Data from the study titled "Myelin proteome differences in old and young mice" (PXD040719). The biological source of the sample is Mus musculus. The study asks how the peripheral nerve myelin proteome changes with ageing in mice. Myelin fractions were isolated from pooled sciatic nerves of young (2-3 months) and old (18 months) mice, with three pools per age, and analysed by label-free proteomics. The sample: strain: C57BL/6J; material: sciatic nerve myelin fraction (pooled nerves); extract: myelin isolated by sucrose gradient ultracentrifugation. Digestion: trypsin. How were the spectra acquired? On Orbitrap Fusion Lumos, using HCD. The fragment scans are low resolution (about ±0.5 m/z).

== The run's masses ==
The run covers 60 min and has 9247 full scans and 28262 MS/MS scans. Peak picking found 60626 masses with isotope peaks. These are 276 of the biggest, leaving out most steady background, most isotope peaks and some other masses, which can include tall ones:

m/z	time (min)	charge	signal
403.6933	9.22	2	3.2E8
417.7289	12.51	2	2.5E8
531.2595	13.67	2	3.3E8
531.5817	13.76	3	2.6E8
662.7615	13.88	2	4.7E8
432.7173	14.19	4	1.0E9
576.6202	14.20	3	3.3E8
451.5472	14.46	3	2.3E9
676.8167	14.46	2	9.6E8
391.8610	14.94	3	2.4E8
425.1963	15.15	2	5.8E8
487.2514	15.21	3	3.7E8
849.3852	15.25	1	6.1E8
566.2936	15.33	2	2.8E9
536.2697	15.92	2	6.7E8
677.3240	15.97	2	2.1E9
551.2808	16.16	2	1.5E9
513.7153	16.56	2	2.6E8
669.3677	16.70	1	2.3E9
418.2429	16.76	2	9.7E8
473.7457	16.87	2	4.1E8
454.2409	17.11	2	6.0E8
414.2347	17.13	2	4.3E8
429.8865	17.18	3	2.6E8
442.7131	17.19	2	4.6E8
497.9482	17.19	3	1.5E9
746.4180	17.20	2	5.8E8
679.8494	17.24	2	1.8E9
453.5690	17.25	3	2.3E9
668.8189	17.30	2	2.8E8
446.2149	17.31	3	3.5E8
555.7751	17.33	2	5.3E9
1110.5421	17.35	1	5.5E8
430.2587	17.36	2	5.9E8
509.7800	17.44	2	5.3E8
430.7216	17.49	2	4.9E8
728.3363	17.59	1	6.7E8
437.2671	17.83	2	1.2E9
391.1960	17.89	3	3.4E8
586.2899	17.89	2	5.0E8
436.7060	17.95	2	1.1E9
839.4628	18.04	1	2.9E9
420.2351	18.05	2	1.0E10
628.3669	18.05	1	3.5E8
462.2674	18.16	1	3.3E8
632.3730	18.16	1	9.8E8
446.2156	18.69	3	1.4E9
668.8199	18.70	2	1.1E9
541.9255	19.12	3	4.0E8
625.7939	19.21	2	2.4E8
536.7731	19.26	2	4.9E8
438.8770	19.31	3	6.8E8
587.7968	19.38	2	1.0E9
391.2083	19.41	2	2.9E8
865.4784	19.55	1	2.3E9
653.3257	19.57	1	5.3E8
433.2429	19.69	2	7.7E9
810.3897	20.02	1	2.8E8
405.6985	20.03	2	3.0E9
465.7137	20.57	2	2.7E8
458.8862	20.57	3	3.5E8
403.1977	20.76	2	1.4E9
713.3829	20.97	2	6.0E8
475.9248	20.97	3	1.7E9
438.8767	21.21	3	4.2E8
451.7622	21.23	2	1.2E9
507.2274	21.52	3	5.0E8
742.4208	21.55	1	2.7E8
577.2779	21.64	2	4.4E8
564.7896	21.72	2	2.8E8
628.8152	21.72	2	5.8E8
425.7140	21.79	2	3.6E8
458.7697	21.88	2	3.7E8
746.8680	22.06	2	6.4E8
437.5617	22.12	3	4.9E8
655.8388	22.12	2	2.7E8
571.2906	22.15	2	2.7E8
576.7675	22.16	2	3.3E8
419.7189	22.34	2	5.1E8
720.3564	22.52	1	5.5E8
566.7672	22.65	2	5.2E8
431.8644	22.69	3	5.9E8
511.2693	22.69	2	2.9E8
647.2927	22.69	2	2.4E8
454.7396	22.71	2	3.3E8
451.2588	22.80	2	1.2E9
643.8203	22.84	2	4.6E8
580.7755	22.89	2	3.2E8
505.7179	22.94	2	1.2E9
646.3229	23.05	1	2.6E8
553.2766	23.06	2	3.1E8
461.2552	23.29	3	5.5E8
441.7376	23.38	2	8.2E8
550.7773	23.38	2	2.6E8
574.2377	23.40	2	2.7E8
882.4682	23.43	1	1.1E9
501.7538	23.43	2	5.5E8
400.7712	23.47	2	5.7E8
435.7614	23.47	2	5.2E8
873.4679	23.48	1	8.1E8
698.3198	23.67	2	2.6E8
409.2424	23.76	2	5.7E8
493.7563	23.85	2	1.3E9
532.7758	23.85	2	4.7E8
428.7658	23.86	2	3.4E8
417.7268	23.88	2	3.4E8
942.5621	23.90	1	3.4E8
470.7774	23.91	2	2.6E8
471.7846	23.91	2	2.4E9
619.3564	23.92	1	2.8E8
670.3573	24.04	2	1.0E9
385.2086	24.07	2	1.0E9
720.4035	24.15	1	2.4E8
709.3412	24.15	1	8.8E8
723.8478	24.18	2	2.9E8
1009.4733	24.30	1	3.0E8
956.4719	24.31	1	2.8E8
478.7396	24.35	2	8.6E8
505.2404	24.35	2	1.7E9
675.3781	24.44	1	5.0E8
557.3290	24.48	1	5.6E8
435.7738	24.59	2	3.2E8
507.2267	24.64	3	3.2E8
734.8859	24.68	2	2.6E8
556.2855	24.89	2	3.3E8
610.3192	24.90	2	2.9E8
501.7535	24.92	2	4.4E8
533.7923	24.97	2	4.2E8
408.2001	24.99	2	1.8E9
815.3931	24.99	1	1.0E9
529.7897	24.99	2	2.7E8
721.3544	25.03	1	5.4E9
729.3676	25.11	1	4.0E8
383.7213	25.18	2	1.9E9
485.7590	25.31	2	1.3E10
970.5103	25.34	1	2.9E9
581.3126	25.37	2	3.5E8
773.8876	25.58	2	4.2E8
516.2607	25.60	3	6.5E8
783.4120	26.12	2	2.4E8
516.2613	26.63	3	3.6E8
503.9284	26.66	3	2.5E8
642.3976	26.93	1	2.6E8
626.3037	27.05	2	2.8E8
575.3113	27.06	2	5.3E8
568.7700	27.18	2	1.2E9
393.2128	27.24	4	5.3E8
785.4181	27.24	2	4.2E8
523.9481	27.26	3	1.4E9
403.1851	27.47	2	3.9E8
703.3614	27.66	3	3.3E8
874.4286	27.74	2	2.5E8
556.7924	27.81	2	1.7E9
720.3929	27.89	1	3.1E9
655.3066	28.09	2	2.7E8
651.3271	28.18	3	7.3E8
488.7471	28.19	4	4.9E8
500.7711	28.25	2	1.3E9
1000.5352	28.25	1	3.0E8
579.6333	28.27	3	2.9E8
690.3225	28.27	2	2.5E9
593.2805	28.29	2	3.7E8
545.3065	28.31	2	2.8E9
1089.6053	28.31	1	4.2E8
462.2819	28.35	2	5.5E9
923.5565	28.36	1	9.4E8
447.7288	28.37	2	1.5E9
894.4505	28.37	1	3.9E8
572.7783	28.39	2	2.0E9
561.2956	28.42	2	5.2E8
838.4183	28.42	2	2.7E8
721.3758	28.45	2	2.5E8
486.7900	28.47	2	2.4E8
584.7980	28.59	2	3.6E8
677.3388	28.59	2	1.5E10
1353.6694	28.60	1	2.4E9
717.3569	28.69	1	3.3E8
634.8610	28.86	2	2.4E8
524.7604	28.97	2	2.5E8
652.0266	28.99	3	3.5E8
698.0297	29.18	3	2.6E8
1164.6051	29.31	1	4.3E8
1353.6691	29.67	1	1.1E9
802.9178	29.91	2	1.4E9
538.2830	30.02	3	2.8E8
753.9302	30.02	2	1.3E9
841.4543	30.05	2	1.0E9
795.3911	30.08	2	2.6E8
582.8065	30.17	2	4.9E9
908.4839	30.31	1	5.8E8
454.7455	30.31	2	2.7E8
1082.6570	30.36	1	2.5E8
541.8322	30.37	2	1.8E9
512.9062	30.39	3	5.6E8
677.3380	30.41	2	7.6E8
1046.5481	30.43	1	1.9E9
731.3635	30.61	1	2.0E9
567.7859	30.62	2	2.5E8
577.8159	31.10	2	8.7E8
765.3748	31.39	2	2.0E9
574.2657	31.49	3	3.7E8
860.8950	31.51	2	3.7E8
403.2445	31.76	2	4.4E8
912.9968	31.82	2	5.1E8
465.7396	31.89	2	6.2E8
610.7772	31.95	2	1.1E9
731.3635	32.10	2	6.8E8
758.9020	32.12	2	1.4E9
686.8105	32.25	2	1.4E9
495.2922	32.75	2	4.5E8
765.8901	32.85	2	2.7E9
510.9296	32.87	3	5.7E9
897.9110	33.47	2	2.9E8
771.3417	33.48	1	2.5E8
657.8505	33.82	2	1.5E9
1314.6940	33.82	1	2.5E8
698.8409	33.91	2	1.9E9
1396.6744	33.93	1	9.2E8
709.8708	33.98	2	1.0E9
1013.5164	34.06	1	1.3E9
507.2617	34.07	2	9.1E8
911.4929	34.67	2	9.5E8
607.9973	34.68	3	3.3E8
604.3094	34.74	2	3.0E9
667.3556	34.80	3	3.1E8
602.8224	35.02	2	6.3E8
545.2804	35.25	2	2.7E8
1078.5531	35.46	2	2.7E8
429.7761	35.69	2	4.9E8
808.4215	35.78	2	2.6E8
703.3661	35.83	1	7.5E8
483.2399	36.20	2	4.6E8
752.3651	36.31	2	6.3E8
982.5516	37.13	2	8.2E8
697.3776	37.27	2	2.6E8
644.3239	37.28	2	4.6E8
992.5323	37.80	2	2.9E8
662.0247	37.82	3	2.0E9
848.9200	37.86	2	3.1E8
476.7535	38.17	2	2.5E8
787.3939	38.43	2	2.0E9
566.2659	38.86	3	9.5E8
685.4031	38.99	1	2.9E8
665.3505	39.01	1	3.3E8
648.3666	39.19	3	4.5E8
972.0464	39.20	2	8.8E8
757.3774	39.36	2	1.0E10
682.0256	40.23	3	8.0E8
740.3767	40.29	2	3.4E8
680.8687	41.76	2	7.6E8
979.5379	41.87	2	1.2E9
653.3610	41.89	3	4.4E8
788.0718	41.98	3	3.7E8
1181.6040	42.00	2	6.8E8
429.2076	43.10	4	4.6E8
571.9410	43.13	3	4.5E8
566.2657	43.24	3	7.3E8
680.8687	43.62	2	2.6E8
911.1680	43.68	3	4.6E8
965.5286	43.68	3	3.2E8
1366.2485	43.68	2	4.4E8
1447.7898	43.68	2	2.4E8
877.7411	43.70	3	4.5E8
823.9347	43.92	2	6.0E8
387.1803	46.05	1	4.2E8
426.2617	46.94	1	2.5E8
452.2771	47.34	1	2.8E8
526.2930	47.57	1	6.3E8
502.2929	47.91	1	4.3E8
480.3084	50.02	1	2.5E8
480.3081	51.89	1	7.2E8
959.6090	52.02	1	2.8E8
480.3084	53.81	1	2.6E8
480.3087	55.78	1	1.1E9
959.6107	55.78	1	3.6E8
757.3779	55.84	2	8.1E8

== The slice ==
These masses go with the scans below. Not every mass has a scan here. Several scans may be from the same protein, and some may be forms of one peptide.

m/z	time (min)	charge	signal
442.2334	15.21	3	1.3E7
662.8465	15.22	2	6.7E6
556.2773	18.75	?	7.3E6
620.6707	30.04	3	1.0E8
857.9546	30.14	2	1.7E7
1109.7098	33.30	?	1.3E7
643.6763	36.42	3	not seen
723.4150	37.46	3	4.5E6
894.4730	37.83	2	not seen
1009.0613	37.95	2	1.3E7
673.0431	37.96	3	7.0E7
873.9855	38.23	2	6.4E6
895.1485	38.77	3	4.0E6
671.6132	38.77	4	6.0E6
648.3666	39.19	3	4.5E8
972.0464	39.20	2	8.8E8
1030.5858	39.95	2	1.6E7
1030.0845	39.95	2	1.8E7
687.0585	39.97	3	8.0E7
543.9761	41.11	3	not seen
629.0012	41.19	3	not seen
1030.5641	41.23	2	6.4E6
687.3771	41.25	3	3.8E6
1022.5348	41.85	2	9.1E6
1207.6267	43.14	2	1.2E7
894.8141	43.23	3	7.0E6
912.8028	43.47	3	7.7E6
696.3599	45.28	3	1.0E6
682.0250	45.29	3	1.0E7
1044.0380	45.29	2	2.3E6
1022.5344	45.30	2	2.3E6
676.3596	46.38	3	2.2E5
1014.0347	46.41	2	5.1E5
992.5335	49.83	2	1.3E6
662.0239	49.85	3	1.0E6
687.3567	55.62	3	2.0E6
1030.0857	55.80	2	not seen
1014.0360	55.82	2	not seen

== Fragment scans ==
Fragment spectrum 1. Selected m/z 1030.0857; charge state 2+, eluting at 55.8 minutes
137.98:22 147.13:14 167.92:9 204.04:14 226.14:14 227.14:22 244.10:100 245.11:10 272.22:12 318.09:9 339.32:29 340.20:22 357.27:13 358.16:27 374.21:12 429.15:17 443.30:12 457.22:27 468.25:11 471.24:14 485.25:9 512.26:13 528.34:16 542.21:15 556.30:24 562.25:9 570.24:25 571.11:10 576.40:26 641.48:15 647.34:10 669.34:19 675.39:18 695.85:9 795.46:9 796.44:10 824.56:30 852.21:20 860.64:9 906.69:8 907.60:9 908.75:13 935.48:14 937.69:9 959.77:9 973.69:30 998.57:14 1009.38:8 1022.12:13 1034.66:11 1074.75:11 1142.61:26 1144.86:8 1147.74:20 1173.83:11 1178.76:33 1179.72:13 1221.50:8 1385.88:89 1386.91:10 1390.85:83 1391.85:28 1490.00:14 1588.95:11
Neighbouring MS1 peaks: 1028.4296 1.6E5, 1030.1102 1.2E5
Matched peaks:
mz,ion
147.13,y1
244.10,y2
357.27,y3
485.25,y4
1178.76,y10
647.34,y11^2
1390.85,y12
695.85,y12^2
1490.00,y13
1588.95,y14
860.64,y15^2
973.69,y17^2
471.24,b4
570.24,b5
669.34,b6
226.14,y2-H2O
227.14,y2-NH3
339.32,y3-H2O
468.25,y4-NH3
443.30,a4
542.21,a5
571.11,b5 iso1
1179.72,y10 iso1
1391.85,y12 iso1
Best match: IPEMVVPDVRLPEVQLPK, confident

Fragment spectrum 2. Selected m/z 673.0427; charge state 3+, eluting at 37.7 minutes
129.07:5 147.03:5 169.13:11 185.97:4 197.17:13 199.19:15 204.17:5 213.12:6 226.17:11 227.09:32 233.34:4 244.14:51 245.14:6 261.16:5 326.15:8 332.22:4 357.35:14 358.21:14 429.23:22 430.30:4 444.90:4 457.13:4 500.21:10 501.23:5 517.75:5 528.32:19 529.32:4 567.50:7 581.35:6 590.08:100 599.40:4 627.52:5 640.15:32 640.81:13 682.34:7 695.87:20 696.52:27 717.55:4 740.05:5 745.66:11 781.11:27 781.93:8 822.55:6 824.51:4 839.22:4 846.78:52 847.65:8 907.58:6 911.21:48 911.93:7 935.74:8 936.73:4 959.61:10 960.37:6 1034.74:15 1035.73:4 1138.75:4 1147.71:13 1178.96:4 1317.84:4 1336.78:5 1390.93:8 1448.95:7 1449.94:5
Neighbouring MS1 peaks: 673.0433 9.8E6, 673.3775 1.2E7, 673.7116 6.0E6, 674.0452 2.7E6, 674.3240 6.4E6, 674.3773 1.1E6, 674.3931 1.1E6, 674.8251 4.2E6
Matched peaks:
mz,ion
147.03,y1
244.14,y2
357.35,y3
590.08,y10^2
1390.93,y12
695.87,y12^2
745.66,y13^2
781.11,y14^2
846.78,y15^2
911.21,y16^2
959.61,y17^2
640.15,y17^3
197.17,b2
326.15,b3
457.13,b4
528.32,b5
627.52,b6
717.55,b13^2
129.07,y1-H2O
226.17,y2-H2O
567.50,y5-NH3
169.13,a2
429.23,a4
599.40,a6
529.32,b5 iso1
Best match: VPEMAVPDVRLPEVQLPK, confident

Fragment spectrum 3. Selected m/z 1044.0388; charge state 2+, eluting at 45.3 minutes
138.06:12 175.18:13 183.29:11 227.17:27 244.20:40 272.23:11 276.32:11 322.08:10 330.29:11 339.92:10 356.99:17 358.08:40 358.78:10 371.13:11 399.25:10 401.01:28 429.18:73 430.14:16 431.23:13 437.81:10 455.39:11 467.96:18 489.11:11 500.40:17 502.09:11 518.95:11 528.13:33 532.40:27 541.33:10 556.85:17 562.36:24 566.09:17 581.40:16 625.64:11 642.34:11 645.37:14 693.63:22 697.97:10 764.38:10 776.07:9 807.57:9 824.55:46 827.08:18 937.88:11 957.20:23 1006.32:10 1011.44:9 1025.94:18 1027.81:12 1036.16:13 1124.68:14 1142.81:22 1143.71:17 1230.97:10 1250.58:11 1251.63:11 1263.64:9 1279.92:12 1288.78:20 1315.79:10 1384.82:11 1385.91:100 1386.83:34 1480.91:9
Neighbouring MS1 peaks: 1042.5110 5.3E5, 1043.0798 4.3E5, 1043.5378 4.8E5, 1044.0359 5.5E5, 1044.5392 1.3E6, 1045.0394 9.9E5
Matched peaks:
mz,ion
824.55,y7
1288.78,y11
1385.91,y12
693.63,y12^2
957.20,y17^2
175.18,b1
272.23,b2
401.01,b3
532.40,b4
1263.64,b11
227.17,y2-NH3
581.40,y5-NH3
807.57,y7-NH3
244.20,y2 or a2
1386.83,y12 iso1
Best match: (+43.01)-MPEMAVPDVHLPELQLPK, fairly confident

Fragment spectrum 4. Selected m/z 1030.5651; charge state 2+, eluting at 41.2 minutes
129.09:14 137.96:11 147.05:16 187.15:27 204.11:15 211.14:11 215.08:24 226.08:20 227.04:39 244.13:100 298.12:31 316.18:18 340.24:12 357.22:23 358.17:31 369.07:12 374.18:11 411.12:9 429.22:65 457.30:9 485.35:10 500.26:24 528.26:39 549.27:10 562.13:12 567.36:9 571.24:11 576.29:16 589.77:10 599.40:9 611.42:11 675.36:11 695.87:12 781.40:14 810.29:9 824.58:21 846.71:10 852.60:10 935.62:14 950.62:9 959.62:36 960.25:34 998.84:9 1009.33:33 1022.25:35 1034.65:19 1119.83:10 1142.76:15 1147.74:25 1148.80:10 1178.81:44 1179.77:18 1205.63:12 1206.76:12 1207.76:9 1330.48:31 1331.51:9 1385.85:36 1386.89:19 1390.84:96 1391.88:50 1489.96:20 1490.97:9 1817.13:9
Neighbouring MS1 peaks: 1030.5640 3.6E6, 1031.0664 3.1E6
Relative to scan 2, this peptide measures about 43.01 Da heavier. Recurring here: that scan's y1, y2, y3, y10^2, y12, y12^2, y15^2 and y17^2. Moved by the same mass: that scan's b3 to 369.07, b4 to 500.26, b5 to 571.24.
Matched peaks:
mz,ion
147.05,y1
244.13,y2
357.22,y3
485.35,y4
810.29,y7
1178.81,y10
589.77,y10^2
1390.84,y12
695.87,y12^2
1489.96,y13
846.71,y15^2
959.62,y17^2
369.07,b3
500.26,b4
571.24,b5
852.60,b15^2
1817.13,b16
129.09,y1-H2O
226.08,y2-H2O
340.24,y3-NH3
567.36,y5-NH3
950.62,y17-H2O^2
1179.77,y10 iso1
1391.88,y12 iso1
1490.97,y13 iso1
Best match: (+43.01)-VPEMAVPDVRLPEVQLPK, fairly confident

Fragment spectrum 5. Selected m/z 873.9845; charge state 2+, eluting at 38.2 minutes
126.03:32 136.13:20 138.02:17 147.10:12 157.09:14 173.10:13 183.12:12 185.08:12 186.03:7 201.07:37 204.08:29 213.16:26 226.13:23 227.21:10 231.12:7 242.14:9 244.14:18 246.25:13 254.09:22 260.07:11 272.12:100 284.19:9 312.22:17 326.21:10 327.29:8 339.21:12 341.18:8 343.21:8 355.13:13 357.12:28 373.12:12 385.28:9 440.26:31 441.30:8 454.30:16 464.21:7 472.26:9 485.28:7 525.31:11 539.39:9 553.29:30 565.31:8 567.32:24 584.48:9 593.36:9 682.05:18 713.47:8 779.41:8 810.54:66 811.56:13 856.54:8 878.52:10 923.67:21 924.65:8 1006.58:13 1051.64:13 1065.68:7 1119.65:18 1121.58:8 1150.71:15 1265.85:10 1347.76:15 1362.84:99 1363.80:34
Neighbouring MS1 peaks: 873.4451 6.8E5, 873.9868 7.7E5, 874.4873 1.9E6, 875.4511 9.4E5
Matched peaks:
mz,ion
147.10,y1
485.28,y4
584.48,y5
713.47,y6
810.54,y7
923.67,y8
1051.64,y9
1150.71,y10
1265.85,y11
1362.84,y12
682.05,y12^2
201.07,b2
272.12,b3
385.28,b4
226.13,y2-H2O
339.21,y3-H2O
567.32,y5-NH3
183.12,b2-H2O
254.09,b3-H2O
464.21,b5-H2O
173.10,a2
454.30,a5
1006.58,a10
244.14,y2 or a3
357.12,y3 or a4
811.56,y7 iso1
924.65,y8 iso1
1363.80,y12 iso1
Best match: EAAIPDVQLPEVQLPK, confident

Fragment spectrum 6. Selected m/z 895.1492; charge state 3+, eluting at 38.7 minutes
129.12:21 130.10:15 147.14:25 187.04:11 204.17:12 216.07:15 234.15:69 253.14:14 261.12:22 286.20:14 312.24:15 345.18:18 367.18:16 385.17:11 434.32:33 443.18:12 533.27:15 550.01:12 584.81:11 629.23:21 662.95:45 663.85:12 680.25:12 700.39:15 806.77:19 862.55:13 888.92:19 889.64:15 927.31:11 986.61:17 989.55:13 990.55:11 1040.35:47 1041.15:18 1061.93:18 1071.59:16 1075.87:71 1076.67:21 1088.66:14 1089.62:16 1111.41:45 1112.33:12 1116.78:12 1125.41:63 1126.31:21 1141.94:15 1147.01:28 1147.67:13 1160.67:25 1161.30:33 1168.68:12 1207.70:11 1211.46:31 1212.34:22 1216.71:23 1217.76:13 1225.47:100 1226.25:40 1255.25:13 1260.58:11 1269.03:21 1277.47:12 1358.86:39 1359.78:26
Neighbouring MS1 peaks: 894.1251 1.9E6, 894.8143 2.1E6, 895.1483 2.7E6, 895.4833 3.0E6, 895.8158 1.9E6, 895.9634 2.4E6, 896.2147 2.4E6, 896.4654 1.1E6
Matched peaks:
mz,ion
147.14,y1
234.15,y2
434.32,y4
533.27,y5
1071.59,y11
662.95,y13^2
1141.94,y22^2
1358.86,b12
680.25,b12^2
806.77,b14^2
927.31,b17^2
1040.35,b19^2
1075.87,b20^2
1125.41,b21^2
1160.67,b22^2
1225.47,b23^2
1269.03,b24^2
129.12,y1-H2O
345.18,y3-H2O
253.14,b2-NH3
986.61,b9-NH3
1088.66,a10
888.92,p-H2O^3
1359.78,b12 iso1
Best match: LRMPTFGLSLLEPRPSGPEAVAESK with an M+1 precursor, confident

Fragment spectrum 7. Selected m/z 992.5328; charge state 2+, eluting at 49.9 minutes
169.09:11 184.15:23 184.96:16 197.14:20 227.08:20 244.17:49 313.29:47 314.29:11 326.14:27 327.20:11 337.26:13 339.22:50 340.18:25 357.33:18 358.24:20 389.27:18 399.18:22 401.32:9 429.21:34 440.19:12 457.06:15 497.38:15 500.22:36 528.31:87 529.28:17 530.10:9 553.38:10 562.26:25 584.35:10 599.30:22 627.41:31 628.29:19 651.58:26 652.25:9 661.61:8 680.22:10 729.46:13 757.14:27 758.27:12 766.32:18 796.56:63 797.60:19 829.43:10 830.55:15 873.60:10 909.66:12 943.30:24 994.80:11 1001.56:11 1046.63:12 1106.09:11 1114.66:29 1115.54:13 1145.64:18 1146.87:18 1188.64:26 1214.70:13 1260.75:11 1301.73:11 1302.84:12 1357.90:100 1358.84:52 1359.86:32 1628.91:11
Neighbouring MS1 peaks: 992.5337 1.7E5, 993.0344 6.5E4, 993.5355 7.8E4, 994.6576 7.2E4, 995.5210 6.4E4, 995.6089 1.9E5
Matched peaks:
mz,ion
244.17,y2
357.33,y3
584.35,y5
796.56,y7
909.66,y8
1046.63,y9
1145.64,y10
1260.75,y11
1357.90,y12
943.30,y17^2
197.14,b2
326.14,b3
528.31,b5
627.41,b6
1188.64,b11
227.08,y2-NH3
339.22,y3-H2O
169.09,a2
429.21,a4
500.22,a5
599.30,a6
529.28,b5 iso1
797.60,y7 iso1
1358.84,y12 iso1
Best match: VPEMAVPDVHLPDVQLPK, confident

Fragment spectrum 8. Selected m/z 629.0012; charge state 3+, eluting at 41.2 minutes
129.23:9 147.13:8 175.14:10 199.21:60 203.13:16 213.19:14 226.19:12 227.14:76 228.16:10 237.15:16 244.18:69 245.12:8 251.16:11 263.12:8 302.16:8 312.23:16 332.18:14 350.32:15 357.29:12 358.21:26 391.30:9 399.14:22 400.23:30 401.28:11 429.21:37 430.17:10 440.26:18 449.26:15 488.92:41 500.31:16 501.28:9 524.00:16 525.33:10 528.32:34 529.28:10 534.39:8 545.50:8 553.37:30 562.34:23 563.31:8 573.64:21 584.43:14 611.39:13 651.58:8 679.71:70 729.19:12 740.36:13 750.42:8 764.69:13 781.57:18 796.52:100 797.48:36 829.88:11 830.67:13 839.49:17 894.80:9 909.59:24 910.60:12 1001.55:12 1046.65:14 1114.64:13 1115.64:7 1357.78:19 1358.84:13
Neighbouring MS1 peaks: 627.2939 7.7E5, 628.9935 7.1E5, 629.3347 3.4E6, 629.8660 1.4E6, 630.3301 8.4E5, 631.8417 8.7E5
Against scan 7, this peptide measures about 99.07 Da lighter. The peaks in common include that scan's y2, y3, y5, y7, y8, y9 and y12. Shifted by that mass: scan 7's b3 to 227.14 (b2 here), b5 to 429.21 (b4 here), b6 to 528.32 (b5 here).
Matched peaks:
mz,ion
147.13,y1
244.18,y2
357.29,y3
584.43,y5
350.32,y6^2
796.52,y7
909.59,y8
1046.65,y9
524.00,y9^2
573.64,y10^2
1357.78,y12
679.71,y12^2
729.19,y13^2
764.69,y14^2
829.88,y15^2
894.80,y16^2
227.14,b2
358.21,b3
429.21,b4
528.32,b5
740.36,b7
839.49,b8
488.92,b9^2
545.50,b10^2
651.58,b12^2
129.23,y1-H2O
226.19,y2-H2O
199.21,a2
500.31,a5
430.17,b4 iso1
529.28,b5 iso1
797.48,y7 iso1
910.60,y8 iso1
1358.84,y12 iso1
Best match: PEMAVPDVHLPDVQLPK, confident

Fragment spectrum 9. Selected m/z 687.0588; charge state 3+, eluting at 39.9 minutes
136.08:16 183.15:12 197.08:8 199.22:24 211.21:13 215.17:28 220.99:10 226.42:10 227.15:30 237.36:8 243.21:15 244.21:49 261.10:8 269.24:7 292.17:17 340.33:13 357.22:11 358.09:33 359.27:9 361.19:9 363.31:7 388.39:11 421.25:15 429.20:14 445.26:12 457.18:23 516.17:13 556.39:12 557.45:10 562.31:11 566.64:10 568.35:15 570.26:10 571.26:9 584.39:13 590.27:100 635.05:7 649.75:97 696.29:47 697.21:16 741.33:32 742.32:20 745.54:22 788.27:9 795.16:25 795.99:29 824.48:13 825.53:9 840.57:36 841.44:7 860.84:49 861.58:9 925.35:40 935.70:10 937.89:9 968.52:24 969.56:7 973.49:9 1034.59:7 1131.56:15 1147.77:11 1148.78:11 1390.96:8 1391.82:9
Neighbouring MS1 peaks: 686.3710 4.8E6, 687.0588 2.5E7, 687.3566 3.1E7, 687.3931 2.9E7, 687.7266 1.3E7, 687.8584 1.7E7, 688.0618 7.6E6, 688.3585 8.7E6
Same neutral mass as scan 1, at another charge, but 16 min earlier. Shared peaks include that scan's b5, y2, y3, y12, y12^2, y15^2 and y17^2.
Matched peaks:
mz,ion
244.21,y2
357.22,y3
243.21,y4^2
584.39,y5
590.27,y10^2
1390.96,y12
696.29,y12^2
745.54,y13^2
795.16,y14^2
860.84,y15^2
925.35,y16^2
973.49,y17^2
649.75,y17^3
211.21,b2
340.33,b3
570.26,b5
788.27,b14^2
227.15,y2-NH3
183.15,a2
Best match: IPEMVVPDVRLPEVQLPK, confident

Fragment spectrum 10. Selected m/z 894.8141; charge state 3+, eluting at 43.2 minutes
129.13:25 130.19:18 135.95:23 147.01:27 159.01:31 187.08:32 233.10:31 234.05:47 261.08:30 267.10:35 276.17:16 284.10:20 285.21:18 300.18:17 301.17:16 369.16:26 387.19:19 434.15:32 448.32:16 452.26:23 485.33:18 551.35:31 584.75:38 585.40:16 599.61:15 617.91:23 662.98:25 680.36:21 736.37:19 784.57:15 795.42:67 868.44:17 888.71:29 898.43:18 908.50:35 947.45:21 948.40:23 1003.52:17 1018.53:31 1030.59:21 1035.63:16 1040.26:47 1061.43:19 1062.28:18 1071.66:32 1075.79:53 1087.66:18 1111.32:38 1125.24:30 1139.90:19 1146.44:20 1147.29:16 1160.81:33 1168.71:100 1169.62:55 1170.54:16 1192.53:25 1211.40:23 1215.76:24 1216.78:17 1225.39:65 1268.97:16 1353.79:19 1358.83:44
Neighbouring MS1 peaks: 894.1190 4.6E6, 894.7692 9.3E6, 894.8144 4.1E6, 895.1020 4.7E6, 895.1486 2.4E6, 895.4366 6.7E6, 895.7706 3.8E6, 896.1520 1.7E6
Matched peaks:
mz,ion
147.01,y1
234.05,y2
434.15,y4
267.10,y5^2
1071.66,y11
662.98,y13^2
485.33,y14^3
300.18,b5^2
1003.52,b9
1358.83,b12
680.36,b12^2
599.61,b16^3
1040.26,b19^2
1075.79,b20^2
1125.24,b21^2
1160.81,b22^2
1225.39,b23^2
1268.97,b24^2
129.13,y1-H2O
898.43,b16^2 or b8-H2O
888.71,p-H2O^3
Best match: LRMPTFGLSLLEPRPSGPEAVAESK, confident

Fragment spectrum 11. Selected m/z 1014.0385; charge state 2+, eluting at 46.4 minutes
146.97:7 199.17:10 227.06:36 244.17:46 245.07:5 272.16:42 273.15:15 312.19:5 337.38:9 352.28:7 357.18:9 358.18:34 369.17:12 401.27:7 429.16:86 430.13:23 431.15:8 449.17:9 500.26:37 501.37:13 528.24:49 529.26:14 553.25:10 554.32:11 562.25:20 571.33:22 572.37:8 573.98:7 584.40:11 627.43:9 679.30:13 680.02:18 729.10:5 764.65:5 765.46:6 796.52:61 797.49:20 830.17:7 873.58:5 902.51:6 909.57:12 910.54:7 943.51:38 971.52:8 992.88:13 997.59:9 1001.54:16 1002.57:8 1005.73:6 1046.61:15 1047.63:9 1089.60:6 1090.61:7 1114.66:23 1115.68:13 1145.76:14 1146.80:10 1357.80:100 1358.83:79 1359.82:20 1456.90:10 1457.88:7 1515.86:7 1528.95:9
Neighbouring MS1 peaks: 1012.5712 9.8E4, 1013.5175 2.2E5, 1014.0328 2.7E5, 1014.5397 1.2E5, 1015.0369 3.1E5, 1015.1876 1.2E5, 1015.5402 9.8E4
Relative to scan 7, the neutral mass is about 43.01 Da heavier. Recurring here: that scan's y2, y3, y5, y7, y8, y9, y10 and y12. Shifted by that mass: that scan's b3 to 369.17, b5 to 571.33.
Matched peaks:
mz,ion
244.17,y2
357.18,y3
584.40,y5
796.52,y7
909.57,y8
1046.61,y9
1145.76,y10
1357.80,y12
679.30,y12^2
1456.90,y13
729.10,y13^2
764.65,y14^2
830.17,y15^2
369.17,b3
500.26,b4
571.33,b5
352.28,b3-NH3
553.25,b5-H2O
554.32,b5-NH3
1090.61,a10
501.37,b4 iso1
572.37,b5 iso1
797.49,y7 iso1
910.54,y8 iso1
1047.63,y9 iso1
1146.80,y10 iso1
1358.83,y12 iso1
1457.88,y13 iso1
Best match: (+43.01)-VPEMAVPDVHLPDVQLPK, fairly confident

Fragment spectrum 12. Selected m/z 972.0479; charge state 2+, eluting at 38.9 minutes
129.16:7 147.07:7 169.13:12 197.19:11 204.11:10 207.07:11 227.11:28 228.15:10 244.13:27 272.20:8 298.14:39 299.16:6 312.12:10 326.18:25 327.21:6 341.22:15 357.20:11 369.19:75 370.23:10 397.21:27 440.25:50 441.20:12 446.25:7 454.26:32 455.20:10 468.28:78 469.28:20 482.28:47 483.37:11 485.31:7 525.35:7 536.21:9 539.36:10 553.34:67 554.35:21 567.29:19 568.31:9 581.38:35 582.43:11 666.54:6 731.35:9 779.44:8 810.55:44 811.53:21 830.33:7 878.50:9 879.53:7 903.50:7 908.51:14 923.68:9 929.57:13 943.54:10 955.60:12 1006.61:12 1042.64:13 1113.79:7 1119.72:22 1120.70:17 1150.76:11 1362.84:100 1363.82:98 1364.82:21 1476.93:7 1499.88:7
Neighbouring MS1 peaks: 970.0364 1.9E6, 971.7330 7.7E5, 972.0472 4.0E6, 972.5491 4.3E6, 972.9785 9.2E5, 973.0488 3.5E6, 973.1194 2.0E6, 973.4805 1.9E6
Against scan 5, the neutral mass is about 196.13 Da heavier. The peaks in common include scan 5's y1, y4, y7, y8, y10 and y12. Shifted by that mass: that scan's b2 to 397.21 (b4 here), b3 to 468.28 (b5 here), b4 to 581.38 (b6 here).
Matched peaks:
mz,ion
147.07,y1
244.13,y2
357.20,y3
485.31,y4
810.55,y7
923.68,y8
1150.76,y10
1362.84,y12
197.19,b2
326.18,b3
397.21,b4
468.28,b5
581.38,b6
129.16,y1-H2O
227.11,y2-NH3
169.13,a2
298.14,a3
369.19,a4
440.25,a5
553.34,a6
469.28,b5 iso1
582.43,b6 iso1
811.53,y7 iso1
1363.82,y12 iso1
Best match: VPEAAIPDVQLPEVQLPK, confident

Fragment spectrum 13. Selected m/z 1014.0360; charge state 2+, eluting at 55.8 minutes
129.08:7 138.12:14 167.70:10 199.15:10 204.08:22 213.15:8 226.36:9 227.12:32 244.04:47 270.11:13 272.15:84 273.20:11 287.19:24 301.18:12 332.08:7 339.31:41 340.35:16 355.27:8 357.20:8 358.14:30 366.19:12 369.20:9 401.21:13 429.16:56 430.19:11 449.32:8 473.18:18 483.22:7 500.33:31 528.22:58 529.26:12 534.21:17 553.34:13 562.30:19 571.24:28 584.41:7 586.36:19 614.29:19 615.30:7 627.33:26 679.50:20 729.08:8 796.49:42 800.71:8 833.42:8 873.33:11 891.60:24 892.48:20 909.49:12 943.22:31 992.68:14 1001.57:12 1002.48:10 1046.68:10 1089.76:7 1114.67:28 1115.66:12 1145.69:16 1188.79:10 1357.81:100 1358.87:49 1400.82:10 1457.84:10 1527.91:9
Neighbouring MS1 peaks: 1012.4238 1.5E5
The same precursor as scan 11, but 9 min later. Recurring here: scan 11's y5, y7, y8, y9, y10, y12, y12^2 and y13^2.
Matched peaks:
mz,ion
244.04,y2
357.20,y3
584.41,y5
796.49,y7
909.49,y8
1046.68,y9
1145.69,y10
1357.81,y12
679.50,y12^2
729.08,y13^2
1527.91,y14
943.22,y17^2
369.20,b3
500.33,b4
571.24,b5
129.08,y1-H2O
227.12,y2-NH3
339.31,y3-H2O
891.60,y8-H2O
483.22,b4-NH3
553.34,b5-H2O
1358.87,y12 iso1
Best match: (+43.01)-VPEMAVPDVHLPDVQLPK, fairly confident

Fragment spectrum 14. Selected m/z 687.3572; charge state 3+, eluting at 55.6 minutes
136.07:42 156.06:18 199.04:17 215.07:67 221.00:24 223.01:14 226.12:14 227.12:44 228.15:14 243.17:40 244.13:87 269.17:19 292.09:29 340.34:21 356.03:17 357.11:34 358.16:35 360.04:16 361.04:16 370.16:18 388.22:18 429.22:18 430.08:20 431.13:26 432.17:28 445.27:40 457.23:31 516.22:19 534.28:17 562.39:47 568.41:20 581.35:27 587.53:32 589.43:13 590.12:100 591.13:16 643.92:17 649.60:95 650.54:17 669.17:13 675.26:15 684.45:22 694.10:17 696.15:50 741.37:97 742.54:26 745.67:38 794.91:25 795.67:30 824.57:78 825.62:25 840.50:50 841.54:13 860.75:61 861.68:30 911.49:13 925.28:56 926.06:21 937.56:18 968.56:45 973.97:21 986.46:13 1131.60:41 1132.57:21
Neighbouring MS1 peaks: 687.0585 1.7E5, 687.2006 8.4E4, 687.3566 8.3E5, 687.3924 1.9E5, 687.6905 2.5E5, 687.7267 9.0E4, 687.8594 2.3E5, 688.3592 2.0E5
Matched peaks:
mz,ion
244.13,y2
357.11,y3
243.17,y4^2
824.57,y7
937.56,y8
587.53,y10^2
568.41,y15^3
643.92,y17^3
358.16,b3
675.26,b6
986.46,b9
562.39,b10^2
226.12,y2-H2O
581.35,y5-NH3
825.62,y7 iso1
Best match: MPEM(+15.99)AVPDVHLPELQLPK, fairly confident

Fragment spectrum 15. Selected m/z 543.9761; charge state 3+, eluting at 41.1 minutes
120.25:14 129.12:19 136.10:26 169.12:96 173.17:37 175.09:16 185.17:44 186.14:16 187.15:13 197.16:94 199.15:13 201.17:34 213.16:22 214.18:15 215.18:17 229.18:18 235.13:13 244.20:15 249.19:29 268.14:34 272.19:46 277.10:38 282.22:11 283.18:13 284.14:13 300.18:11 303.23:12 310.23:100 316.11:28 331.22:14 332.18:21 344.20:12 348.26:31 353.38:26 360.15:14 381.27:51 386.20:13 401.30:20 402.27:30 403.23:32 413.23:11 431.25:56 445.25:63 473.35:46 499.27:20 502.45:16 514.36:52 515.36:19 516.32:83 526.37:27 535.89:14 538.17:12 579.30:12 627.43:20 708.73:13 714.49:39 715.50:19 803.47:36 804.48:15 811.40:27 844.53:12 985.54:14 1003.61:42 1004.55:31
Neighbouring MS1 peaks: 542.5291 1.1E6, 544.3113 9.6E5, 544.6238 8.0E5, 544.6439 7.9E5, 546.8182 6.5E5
Matched peaks:
mz,ion
175.09,y1
272.19,y2
514.36,y4
627.43,y5
714.49,y6
516.32,y9^2
300.18,b5^2
803.47,b7
402.27,b7^2
1003.61,b9
502.45,b9^2
985.54,b9-H2O
201.17,b3^2 or y3^2
401.30,y3 or b3
538.17,p-H2O^3
120.25,Imm-F
515.36,y4 iso1
715.50,y6 iso1
804.48,b7 iso1
1004.55,b9 iso1
Best match: LRMPTFGLSLLEPR, confident

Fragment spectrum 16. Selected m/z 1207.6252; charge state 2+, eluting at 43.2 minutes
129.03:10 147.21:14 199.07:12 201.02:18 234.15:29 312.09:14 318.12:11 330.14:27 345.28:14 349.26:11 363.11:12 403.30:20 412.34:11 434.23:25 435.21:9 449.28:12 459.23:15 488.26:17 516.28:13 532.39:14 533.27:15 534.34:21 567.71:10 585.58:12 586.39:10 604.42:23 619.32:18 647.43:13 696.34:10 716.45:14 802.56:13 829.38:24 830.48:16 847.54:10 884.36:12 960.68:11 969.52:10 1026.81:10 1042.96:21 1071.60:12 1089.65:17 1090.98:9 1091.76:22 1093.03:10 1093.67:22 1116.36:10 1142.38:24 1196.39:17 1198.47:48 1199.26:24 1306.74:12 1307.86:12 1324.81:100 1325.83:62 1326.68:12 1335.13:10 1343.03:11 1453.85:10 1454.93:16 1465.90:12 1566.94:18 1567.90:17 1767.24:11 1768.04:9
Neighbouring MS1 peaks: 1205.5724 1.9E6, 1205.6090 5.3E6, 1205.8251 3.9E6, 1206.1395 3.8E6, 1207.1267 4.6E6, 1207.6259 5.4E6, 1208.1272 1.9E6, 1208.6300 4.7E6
Matched peaks:
mz,ion
147.21,y1
234.15,y2
434.23,y4
533.27,y5
604.42,y6
830.48,y8
1324.81,y13
1453.85,y14
1566.94,y15
330.14,b3
534.34,b5
647.43,b6
847.54,b8
960.68,b9
1089.65,b10
345.28,y3-H2O
1306.74,y13-H2O
459.23,b4-H2O
516.28,b5-H2O
449.28,a4
619.32,a6
716.45,b7-H2O or y7-NH3
1071.60,y11 or b10-H2O
1198.47,p-H2O^2
435.21,y4 iso1
1325.83,y13 iso1
1567.90,y15 iso1
Best match: MPTFGLSLLEPRPSGPEAVAESK with an M+1 precursor, confident

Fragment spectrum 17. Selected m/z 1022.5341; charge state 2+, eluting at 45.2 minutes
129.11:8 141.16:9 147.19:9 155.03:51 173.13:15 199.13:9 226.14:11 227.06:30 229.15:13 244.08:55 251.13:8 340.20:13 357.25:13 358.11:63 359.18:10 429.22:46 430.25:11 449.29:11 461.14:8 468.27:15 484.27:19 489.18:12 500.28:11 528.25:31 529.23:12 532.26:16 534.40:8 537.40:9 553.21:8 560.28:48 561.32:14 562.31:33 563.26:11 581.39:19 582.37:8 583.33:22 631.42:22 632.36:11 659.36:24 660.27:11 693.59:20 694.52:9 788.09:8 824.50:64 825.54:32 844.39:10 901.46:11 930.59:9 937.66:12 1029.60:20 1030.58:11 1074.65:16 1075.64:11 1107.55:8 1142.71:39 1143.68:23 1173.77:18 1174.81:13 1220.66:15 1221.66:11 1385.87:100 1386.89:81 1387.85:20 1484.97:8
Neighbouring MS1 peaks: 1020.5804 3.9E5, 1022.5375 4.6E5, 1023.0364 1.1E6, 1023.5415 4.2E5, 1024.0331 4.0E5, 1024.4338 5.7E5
Against scan 14, the neutral mass is about 16.00 Da lighter. Recurring here: that scan's b3, y2, y3, y7 and y8. Shifted by that mass: scan 14's b6 to 659.36.
Matched peaks:
mz,ion
147.19,y1
244.08,y2
357.25,y3
824.50,y7
937.66,y8
1074.65,y9
1173.77,y10
1385.87,y12
693.59,y12^2
1484.97,y13
229.15,b2
358.11,b3
489.18,b4
560.28,b5
659.36,b6
1107.55,b10
1220.66,b11
129.11,y1-H2O
226.14,y2-H2O
468.27,y4-NH3
581.39,y5-NH3
340.20,b3-H2O
461.14,a4
532.26,a5
631.42,a6
359.18,b3 iso1
561.32,b5 iso1
582.37,y5-NH3 iso1
660.27,b6 iso1
825.54,y7 iso1
1075.64,y9 iso1
1174.81,y10 iso1
1221.66,b11 iso1
1386.89,y12 iso1
Best match: MPEMAVPDVHLPELQLPK, confident

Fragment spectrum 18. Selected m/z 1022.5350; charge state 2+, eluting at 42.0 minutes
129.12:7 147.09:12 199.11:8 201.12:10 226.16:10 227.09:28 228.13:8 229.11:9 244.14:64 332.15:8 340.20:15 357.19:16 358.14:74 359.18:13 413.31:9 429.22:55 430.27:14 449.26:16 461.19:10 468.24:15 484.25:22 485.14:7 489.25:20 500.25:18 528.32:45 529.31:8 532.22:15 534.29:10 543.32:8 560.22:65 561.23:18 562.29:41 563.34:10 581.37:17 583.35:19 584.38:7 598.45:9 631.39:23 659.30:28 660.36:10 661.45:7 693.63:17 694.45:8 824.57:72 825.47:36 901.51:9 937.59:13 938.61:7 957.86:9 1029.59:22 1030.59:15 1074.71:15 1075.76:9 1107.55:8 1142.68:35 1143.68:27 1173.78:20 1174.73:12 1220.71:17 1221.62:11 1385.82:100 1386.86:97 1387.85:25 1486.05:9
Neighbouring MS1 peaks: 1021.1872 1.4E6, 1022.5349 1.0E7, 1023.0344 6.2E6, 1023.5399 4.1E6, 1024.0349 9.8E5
Same precursor as scan 17, but 3 min earlier. Recurring here: that scan's y2, y3, y7, y8, y9, y10, y12 and y12^2.
Matched peaks:
mz,ion
147.09,y1
244.14,y2
357.19,y3
598.45,y5
824.57,y7
937.59,y8
1074.71,y9
1173.78,y10
1385.82,y12
693.63,y12^2
229.11,b2
358.14,b3
489.25,b4
560.22,b5
659.30,b6
1107.55,b10
1220.71,b11
129.12,y1-H2O
226.16,y2-H2O
227.09,y2-NH3
468.24,y4-NH3
581.37,y5-NH3
543.32,b5-NH3
201.12,a2
461.19,a4
532.22,a5
631.39,a6
340.20,b3-H2O or y3-NH3
359.18,b3 iso1
561.23,b5 iso1
660.36,b6 iso1
825.47,y7 iso1
938.61,y8 iso1
1075.76,y9 iso1
1174.73,y10 iso1
1221.62,b11 iso1
1386.86,y12 iso1
Best match: MPEMAVPDVHLPELQLPK, confident

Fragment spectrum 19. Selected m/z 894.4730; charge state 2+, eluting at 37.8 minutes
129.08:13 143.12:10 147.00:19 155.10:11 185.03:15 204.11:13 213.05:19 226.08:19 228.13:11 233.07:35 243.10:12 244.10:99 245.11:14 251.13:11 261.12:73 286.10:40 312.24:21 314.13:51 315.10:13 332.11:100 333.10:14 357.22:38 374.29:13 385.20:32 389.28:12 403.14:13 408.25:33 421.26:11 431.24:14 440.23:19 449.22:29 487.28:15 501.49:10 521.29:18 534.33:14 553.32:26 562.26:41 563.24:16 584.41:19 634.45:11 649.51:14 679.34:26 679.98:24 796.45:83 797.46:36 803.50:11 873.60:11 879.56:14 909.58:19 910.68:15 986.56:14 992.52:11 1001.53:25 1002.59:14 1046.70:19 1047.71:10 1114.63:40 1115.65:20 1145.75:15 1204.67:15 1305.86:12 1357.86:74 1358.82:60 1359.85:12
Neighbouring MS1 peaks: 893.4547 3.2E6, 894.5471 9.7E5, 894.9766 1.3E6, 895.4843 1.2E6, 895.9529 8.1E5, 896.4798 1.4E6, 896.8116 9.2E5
Relative to scan 8, the neutral mass is about 97.05 Da lighter. Recurring here: that scan's y2, y3, y5, y7, y8, y9, y12 and y12^2. Shifted by that mass, divided by the ion's charge: that scan's b3 to 261.12 (b2 here), b4 to 332.11 (b3 here), b5 to 431.24 (b4 here), b9^2 to 440.23 (b8^2 here).
Matched peaks:
mz,ion
147.00,y1
244.10,y2
357.22,y3
584.41,y5
796.45,y7
909.58,y8
1046.70,y9
1145.75,y10
1357.86,y12
679.34,y12^2
261.12,b2
332.11,b3
431.24,b4
440.23,b8^2
992.52,b9
1204.67,b11
129.08,y1-H2O
226.08,y2-H2O
243.10,b2-H2O
314.13,b3-H2O
233.07,a2
403.14,a4
797.46,y7 iso1
1047.71,y9 iso1
1358.82,y12 iso1
Best match: EMAVPDVHLPDVQLPK, confident

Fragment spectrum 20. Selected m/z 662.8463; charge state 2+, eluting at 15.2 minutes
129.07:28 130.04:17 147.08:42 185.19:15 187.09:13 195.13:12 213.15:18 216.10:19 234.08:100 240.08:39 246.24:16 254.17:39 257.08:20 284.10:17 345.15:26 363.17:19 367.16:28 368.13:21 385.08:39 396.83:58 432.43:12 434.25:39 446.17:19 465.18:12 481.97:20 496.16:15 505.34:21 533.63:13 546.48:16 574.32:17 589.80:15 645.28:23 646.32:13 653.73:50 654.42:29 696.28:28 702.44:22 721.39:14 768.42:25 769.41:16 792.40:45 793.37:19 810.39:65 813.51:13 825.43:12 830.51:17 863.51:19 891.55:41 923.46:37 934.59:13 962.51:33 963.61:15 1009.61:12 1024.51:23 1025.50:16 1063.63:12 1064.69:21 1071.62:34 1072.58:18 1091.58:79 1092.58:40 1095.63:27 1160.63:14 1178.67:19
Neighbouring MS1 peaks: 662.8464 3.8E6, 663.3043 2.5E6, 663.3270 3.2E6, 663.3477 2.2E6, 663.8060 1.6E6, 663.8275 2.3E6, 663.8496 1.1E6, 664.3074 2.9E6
Compared with scan 10, the neutral mass is about 1357.74 Da lighter. The peaks in common include scan 10's y1, y2, y4 and y11. Moved by the same mass, divided by the ion's charge: that scan's b20^2 to 396.83 (b8^2 here), b23^2 to 546.48 (b11^2 here), b24^2 to 589.80 (b12^2 here).
Matched peaks:
mz,ion
147.08,y1
234.08,y2
363.17,y3
434.25,y4
367.16,y7^2
830.51,y8
1071.62,y11
254.17,b2
721.39,b7
792.40,b8
396.83,b8^2
891.55,b9
962.51,b10
1091.58,b11
546.48,b11^2
1178.67,b12
589.80,b12^2
129.07,y1-H2O
216.10,y2-H2O
345.15,y3-H2O
574.32,b6-H2O
1160.63,b12-H2O
863.51,a9
653.73,p-H2O^2
793.37,b8 iso1
963.61,b10 iso1
1072.58,y11 iso1
1092.58,b11 iso1
Best match: PRPSGPEAVAESK, confident

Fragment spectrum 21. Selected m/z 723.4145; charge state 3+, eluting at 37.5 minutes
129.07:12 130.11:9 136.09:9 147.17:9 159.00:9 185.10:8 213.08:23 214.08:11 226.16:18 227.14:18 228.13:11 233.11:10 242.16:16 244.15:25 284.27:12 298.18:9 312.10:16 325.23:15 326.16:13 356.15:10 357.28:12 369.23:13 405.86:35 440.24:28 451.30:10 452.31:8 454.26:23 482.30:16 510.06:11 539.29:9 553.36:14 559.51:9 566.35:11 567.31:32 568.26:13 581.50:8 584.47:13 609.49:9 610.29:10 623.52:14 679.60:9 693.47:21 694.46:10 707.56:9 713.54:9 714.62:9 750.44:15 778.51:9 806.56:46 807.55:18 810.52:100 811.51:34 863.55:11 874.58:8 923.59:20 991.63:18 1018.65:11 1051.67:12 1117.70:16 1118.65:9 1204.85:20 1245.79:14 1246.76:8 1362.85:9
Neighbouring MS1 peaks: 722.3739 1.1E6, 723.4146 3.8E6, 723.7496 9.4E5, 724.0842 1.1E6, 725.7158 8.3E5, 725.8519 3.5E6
Compared with scan 12, this peptide measures about 225.14 Da heavier. Recurring here: that scan's y1, y2, y3, y7, y8 and y12. Moved by the same mass: scan 12's b5 to 693.47 (b7 here), b6 to 806.56 (b8 here).
Matched peaks:
mz,ion
147.17,y1
244.15,y2
357.28,y3
584.47,y5
713.54,y6
810.52,y7
405.86,y7^2
923.59,y8
1051.67,y9
1362.85,y12
226.16,b2
325.23,b3
693.47,b7
806.56,b8
1018.65,b10
510.06,b10^2
1117.70,b11
559.51,b11^2
1245.79,b12
623.52,b12^2
227.14,y2-NH3
778.51,a8
694.46,b7 iso1
807.55,b8 iso1
811.51,y7 iso1
1118.65,b11 iso1
1246.76,b12 iso1
Best match: PKVPEAAIPDVQLPEVQLPK, confident

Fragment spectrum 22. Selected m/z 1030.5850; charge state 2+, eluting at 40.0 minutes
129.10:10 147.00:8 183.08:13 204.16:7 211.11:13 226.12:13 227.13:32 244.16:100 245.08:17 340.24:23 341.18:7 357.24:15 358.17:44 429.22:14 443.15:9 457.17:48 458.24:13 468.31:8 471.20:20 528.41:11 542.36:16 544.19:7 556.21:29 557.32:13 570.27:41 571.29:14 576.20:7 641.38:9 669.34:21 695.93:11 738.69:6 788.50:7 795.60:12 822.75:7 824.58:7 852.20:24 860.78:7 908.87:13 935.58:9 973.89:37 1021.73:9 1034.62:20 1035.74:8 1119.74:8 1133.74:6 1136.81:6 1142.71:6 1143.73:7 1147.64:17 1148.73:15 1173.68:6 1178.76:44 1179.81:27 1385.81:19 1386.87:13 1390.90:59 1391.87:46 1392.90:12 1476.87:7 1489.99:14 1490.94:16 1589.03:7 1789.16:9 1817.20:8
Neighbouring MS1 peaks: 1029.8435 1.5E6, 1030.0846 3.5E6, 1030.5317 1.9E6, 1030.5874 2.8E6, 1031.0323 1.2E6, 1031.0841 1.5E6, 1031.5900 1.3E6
Matched peaks:
mz,ion
147.00,y1
244.16,y2
357.24,y3
1178.76,y10
1390.90,y12
695.93,y12^2
1489.99,y13
1589.03,y14
860.78,y15^2
973.89,y17^2
211.11,b2
471.20,b4
570.27,b5
669.34,b6
129.10,y1-H2O
226.12,y2-H2O
227.13,y2-NH3
468.31,y4-NH3
1119.74,b10-NH3
183.08,a2
443.15,a4
542.36,a5
641.38,a6
340.24,b3 or y3-NH3
571.29,b5 iso1
1179.81,y10 iso1
1391.87,y12 iso1
1490.94,y13 iso1
Best match: IPEMVVPDVRLPEVQLPK with an M+1 precursor, confident

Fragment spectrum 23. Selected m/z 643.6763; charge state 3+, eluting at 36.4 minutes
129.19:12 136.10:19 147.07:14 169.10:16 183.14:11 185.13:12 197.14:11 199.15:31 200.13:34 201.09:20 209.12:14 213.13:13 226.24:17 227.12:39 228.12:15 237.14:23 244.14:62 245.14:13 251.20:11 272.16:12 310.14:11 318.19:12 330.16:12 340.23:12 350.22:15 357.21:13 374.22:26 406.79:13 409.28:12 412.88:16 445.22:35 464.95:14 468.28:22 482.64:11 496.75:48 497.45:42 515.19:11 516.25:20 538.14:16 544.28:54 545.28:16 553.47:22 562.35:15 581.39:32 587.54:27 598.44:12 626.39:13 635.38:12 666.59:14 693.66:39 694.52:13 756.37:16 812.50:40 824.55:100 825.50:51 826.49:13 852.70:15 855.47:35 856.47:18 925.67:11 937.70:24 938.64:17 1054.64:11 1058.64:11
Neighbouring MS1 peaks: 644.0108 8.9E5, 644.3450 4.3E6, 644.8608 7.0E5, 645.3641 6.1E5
Compared with scan 14, the neutral mass is about 131.04 Da lighter. The peaks in common include that scan's y2, y3, y7, y8 and y10^2. Shifted by that mass, divided by the ion's charge: scan 14's b3 to 227.12 (b2 here), b6 to 544.28 (b5 here), b9 to 855.47 (b8 here), b10^2 to 496.75 (b9^2 here).
Matched peaks:
mz,ion
147.07,y1
244.14,y2
357.21,y3
598.44,y5
824.55,y7
412.88,y7^2
937.70,y8
538.14,y9^2
587.54,y10^2
693.66,y12^2
227.12,b2
374.22,b3
445.22,b4
544.28,b5
756.37,b7
855.47,b8
496.75,b9^2
553.47,b10^2
666.59,b12^2
129.19,y1-H2O
226.24,y2-H2O
340.23,y3-NH3
468.28,y4-NH3
581.39,y5-NH3
209.12,b2-H2O
199.15,a2
516.25,a5
545.28,b5 iso1
825.50,y7 iso1
856.47,b8 iso1
938.64,y8 iso1
Best match: PEM(+15.99)AVPDVHLPELQLPK, confident

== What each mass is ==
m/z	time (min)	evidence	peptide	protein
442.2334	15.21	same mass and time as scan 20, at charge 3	PRPSGPEAVAESK	Prx
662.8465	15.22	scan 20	PRPSGPEAVAESK	Prx
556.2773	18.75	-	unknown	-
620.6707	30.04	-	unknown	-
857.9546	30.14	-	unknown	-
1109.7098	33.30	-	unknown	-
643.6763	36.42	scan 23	PEM(+15.99)AVPDVHLPELQLPK	Prx
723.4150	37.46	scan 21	PKVPEAAIPDVQLPEVQLPK	Prx
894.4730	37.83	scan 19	EMAVPDVHLPDVQLPK	Prx
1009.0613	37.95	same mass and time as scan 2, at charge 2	VPEMAVPDVRLPEVQLPK	Prx
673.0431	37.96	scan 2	VPEMAVPDVRLPEVQLPK	Prx
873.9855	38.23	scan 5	EAAIPDVQLPEVQLPK	Prx
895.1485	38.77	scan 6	LRMPTFGLSLLEPRPSGPEAVAESK with an M+1 precursor	Prx
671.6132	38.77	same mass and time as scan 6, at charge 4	LRMPTFGLSLLEPRPSGPEAVAESK with an M+1 precursor	Prx
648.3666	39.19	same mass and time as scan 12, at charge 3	VPEAAIPDVQLPEVQLPK	Prx
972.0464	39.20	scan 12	VPEAAIPDVQLPEVQLPK	Prx
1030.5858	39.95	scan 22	IPEMVVPDVRLPEVQLPK with an M+1 precursor	Prx
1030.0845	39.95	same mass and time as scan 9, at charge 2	IPEMVVPDVRLPEVQLPK	Prx
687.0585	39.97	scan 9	IPEMVVPDVRLPEVQLPK	Prx
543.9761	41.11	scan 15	LRMPTFGLSLLEPR	Prx
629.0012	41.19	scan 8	PEMAVPDVHLPDVQLPK	Prx
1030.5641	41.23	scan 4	(+43.01)-VPEMAVPDVRLPEVQLPK	Prx
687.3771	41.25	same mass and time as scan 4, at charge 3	(+43.01)-VPEMAVPDVRLPEVQLPK	Prx
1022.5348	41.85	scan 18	MPEMAVPDVHLPELQLPK	Prx
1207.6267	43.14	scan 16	MPTFGLSLLEPRPSGPEAVAESK with an M+1 precursor	Prx
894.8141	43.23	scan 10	LRMPTFGLSLLEPRPSGPEAVAESK	Prx
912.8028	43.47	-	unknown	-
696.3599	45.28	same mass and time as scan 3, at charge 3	(+43.01)-MPEMAVPDVHLPELQLPK	Prx
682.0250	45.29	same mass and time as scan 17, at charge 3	MPEMAVPDVHLPELQLPK	Prx
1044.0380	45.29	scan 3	(+43.01)-MPEMAVPDVHLPELQLPK	Prx
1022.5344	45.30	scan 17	MPEMAVPDVHLPELQLPK	Prx
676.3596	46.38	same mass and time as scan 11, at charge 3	(+43.01)-VPEMAVPDVHLPDVQLPK	Prx
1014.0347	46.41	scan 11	(+43.01)-VPEMAVPDVHLPDVQLPK	Prx
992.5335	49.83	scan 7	VPEMAVPDVHLPDVQLPK	Prx
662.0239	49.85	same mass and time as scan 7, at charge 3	VPEMAVPDVHLPDVQLPK	Prx
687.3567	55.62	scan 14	MPEM(+15.99)AVPDVHLPELQLPK	Prx
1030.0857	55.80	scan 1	IPEMVVPDVRLPEVQLPK	Prx
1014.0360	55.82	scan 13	(+43.01)-VPEMAVPDVHLPDVQLPK	Prx

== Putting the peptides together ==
- Scans 1, 2, 3, 4, 5, 6, 7, 8, 9, 10, 11, 12, 13, 14, 15, 16, 17, 18, 19, 20, 21, 22 and 23: 14 peptides of Periaxin (Prx, O55103). These scans cover residues 391-415, 454-473, 482-499, 514-530, 539-556, 570-587 and 596-613 of its 1391 residues.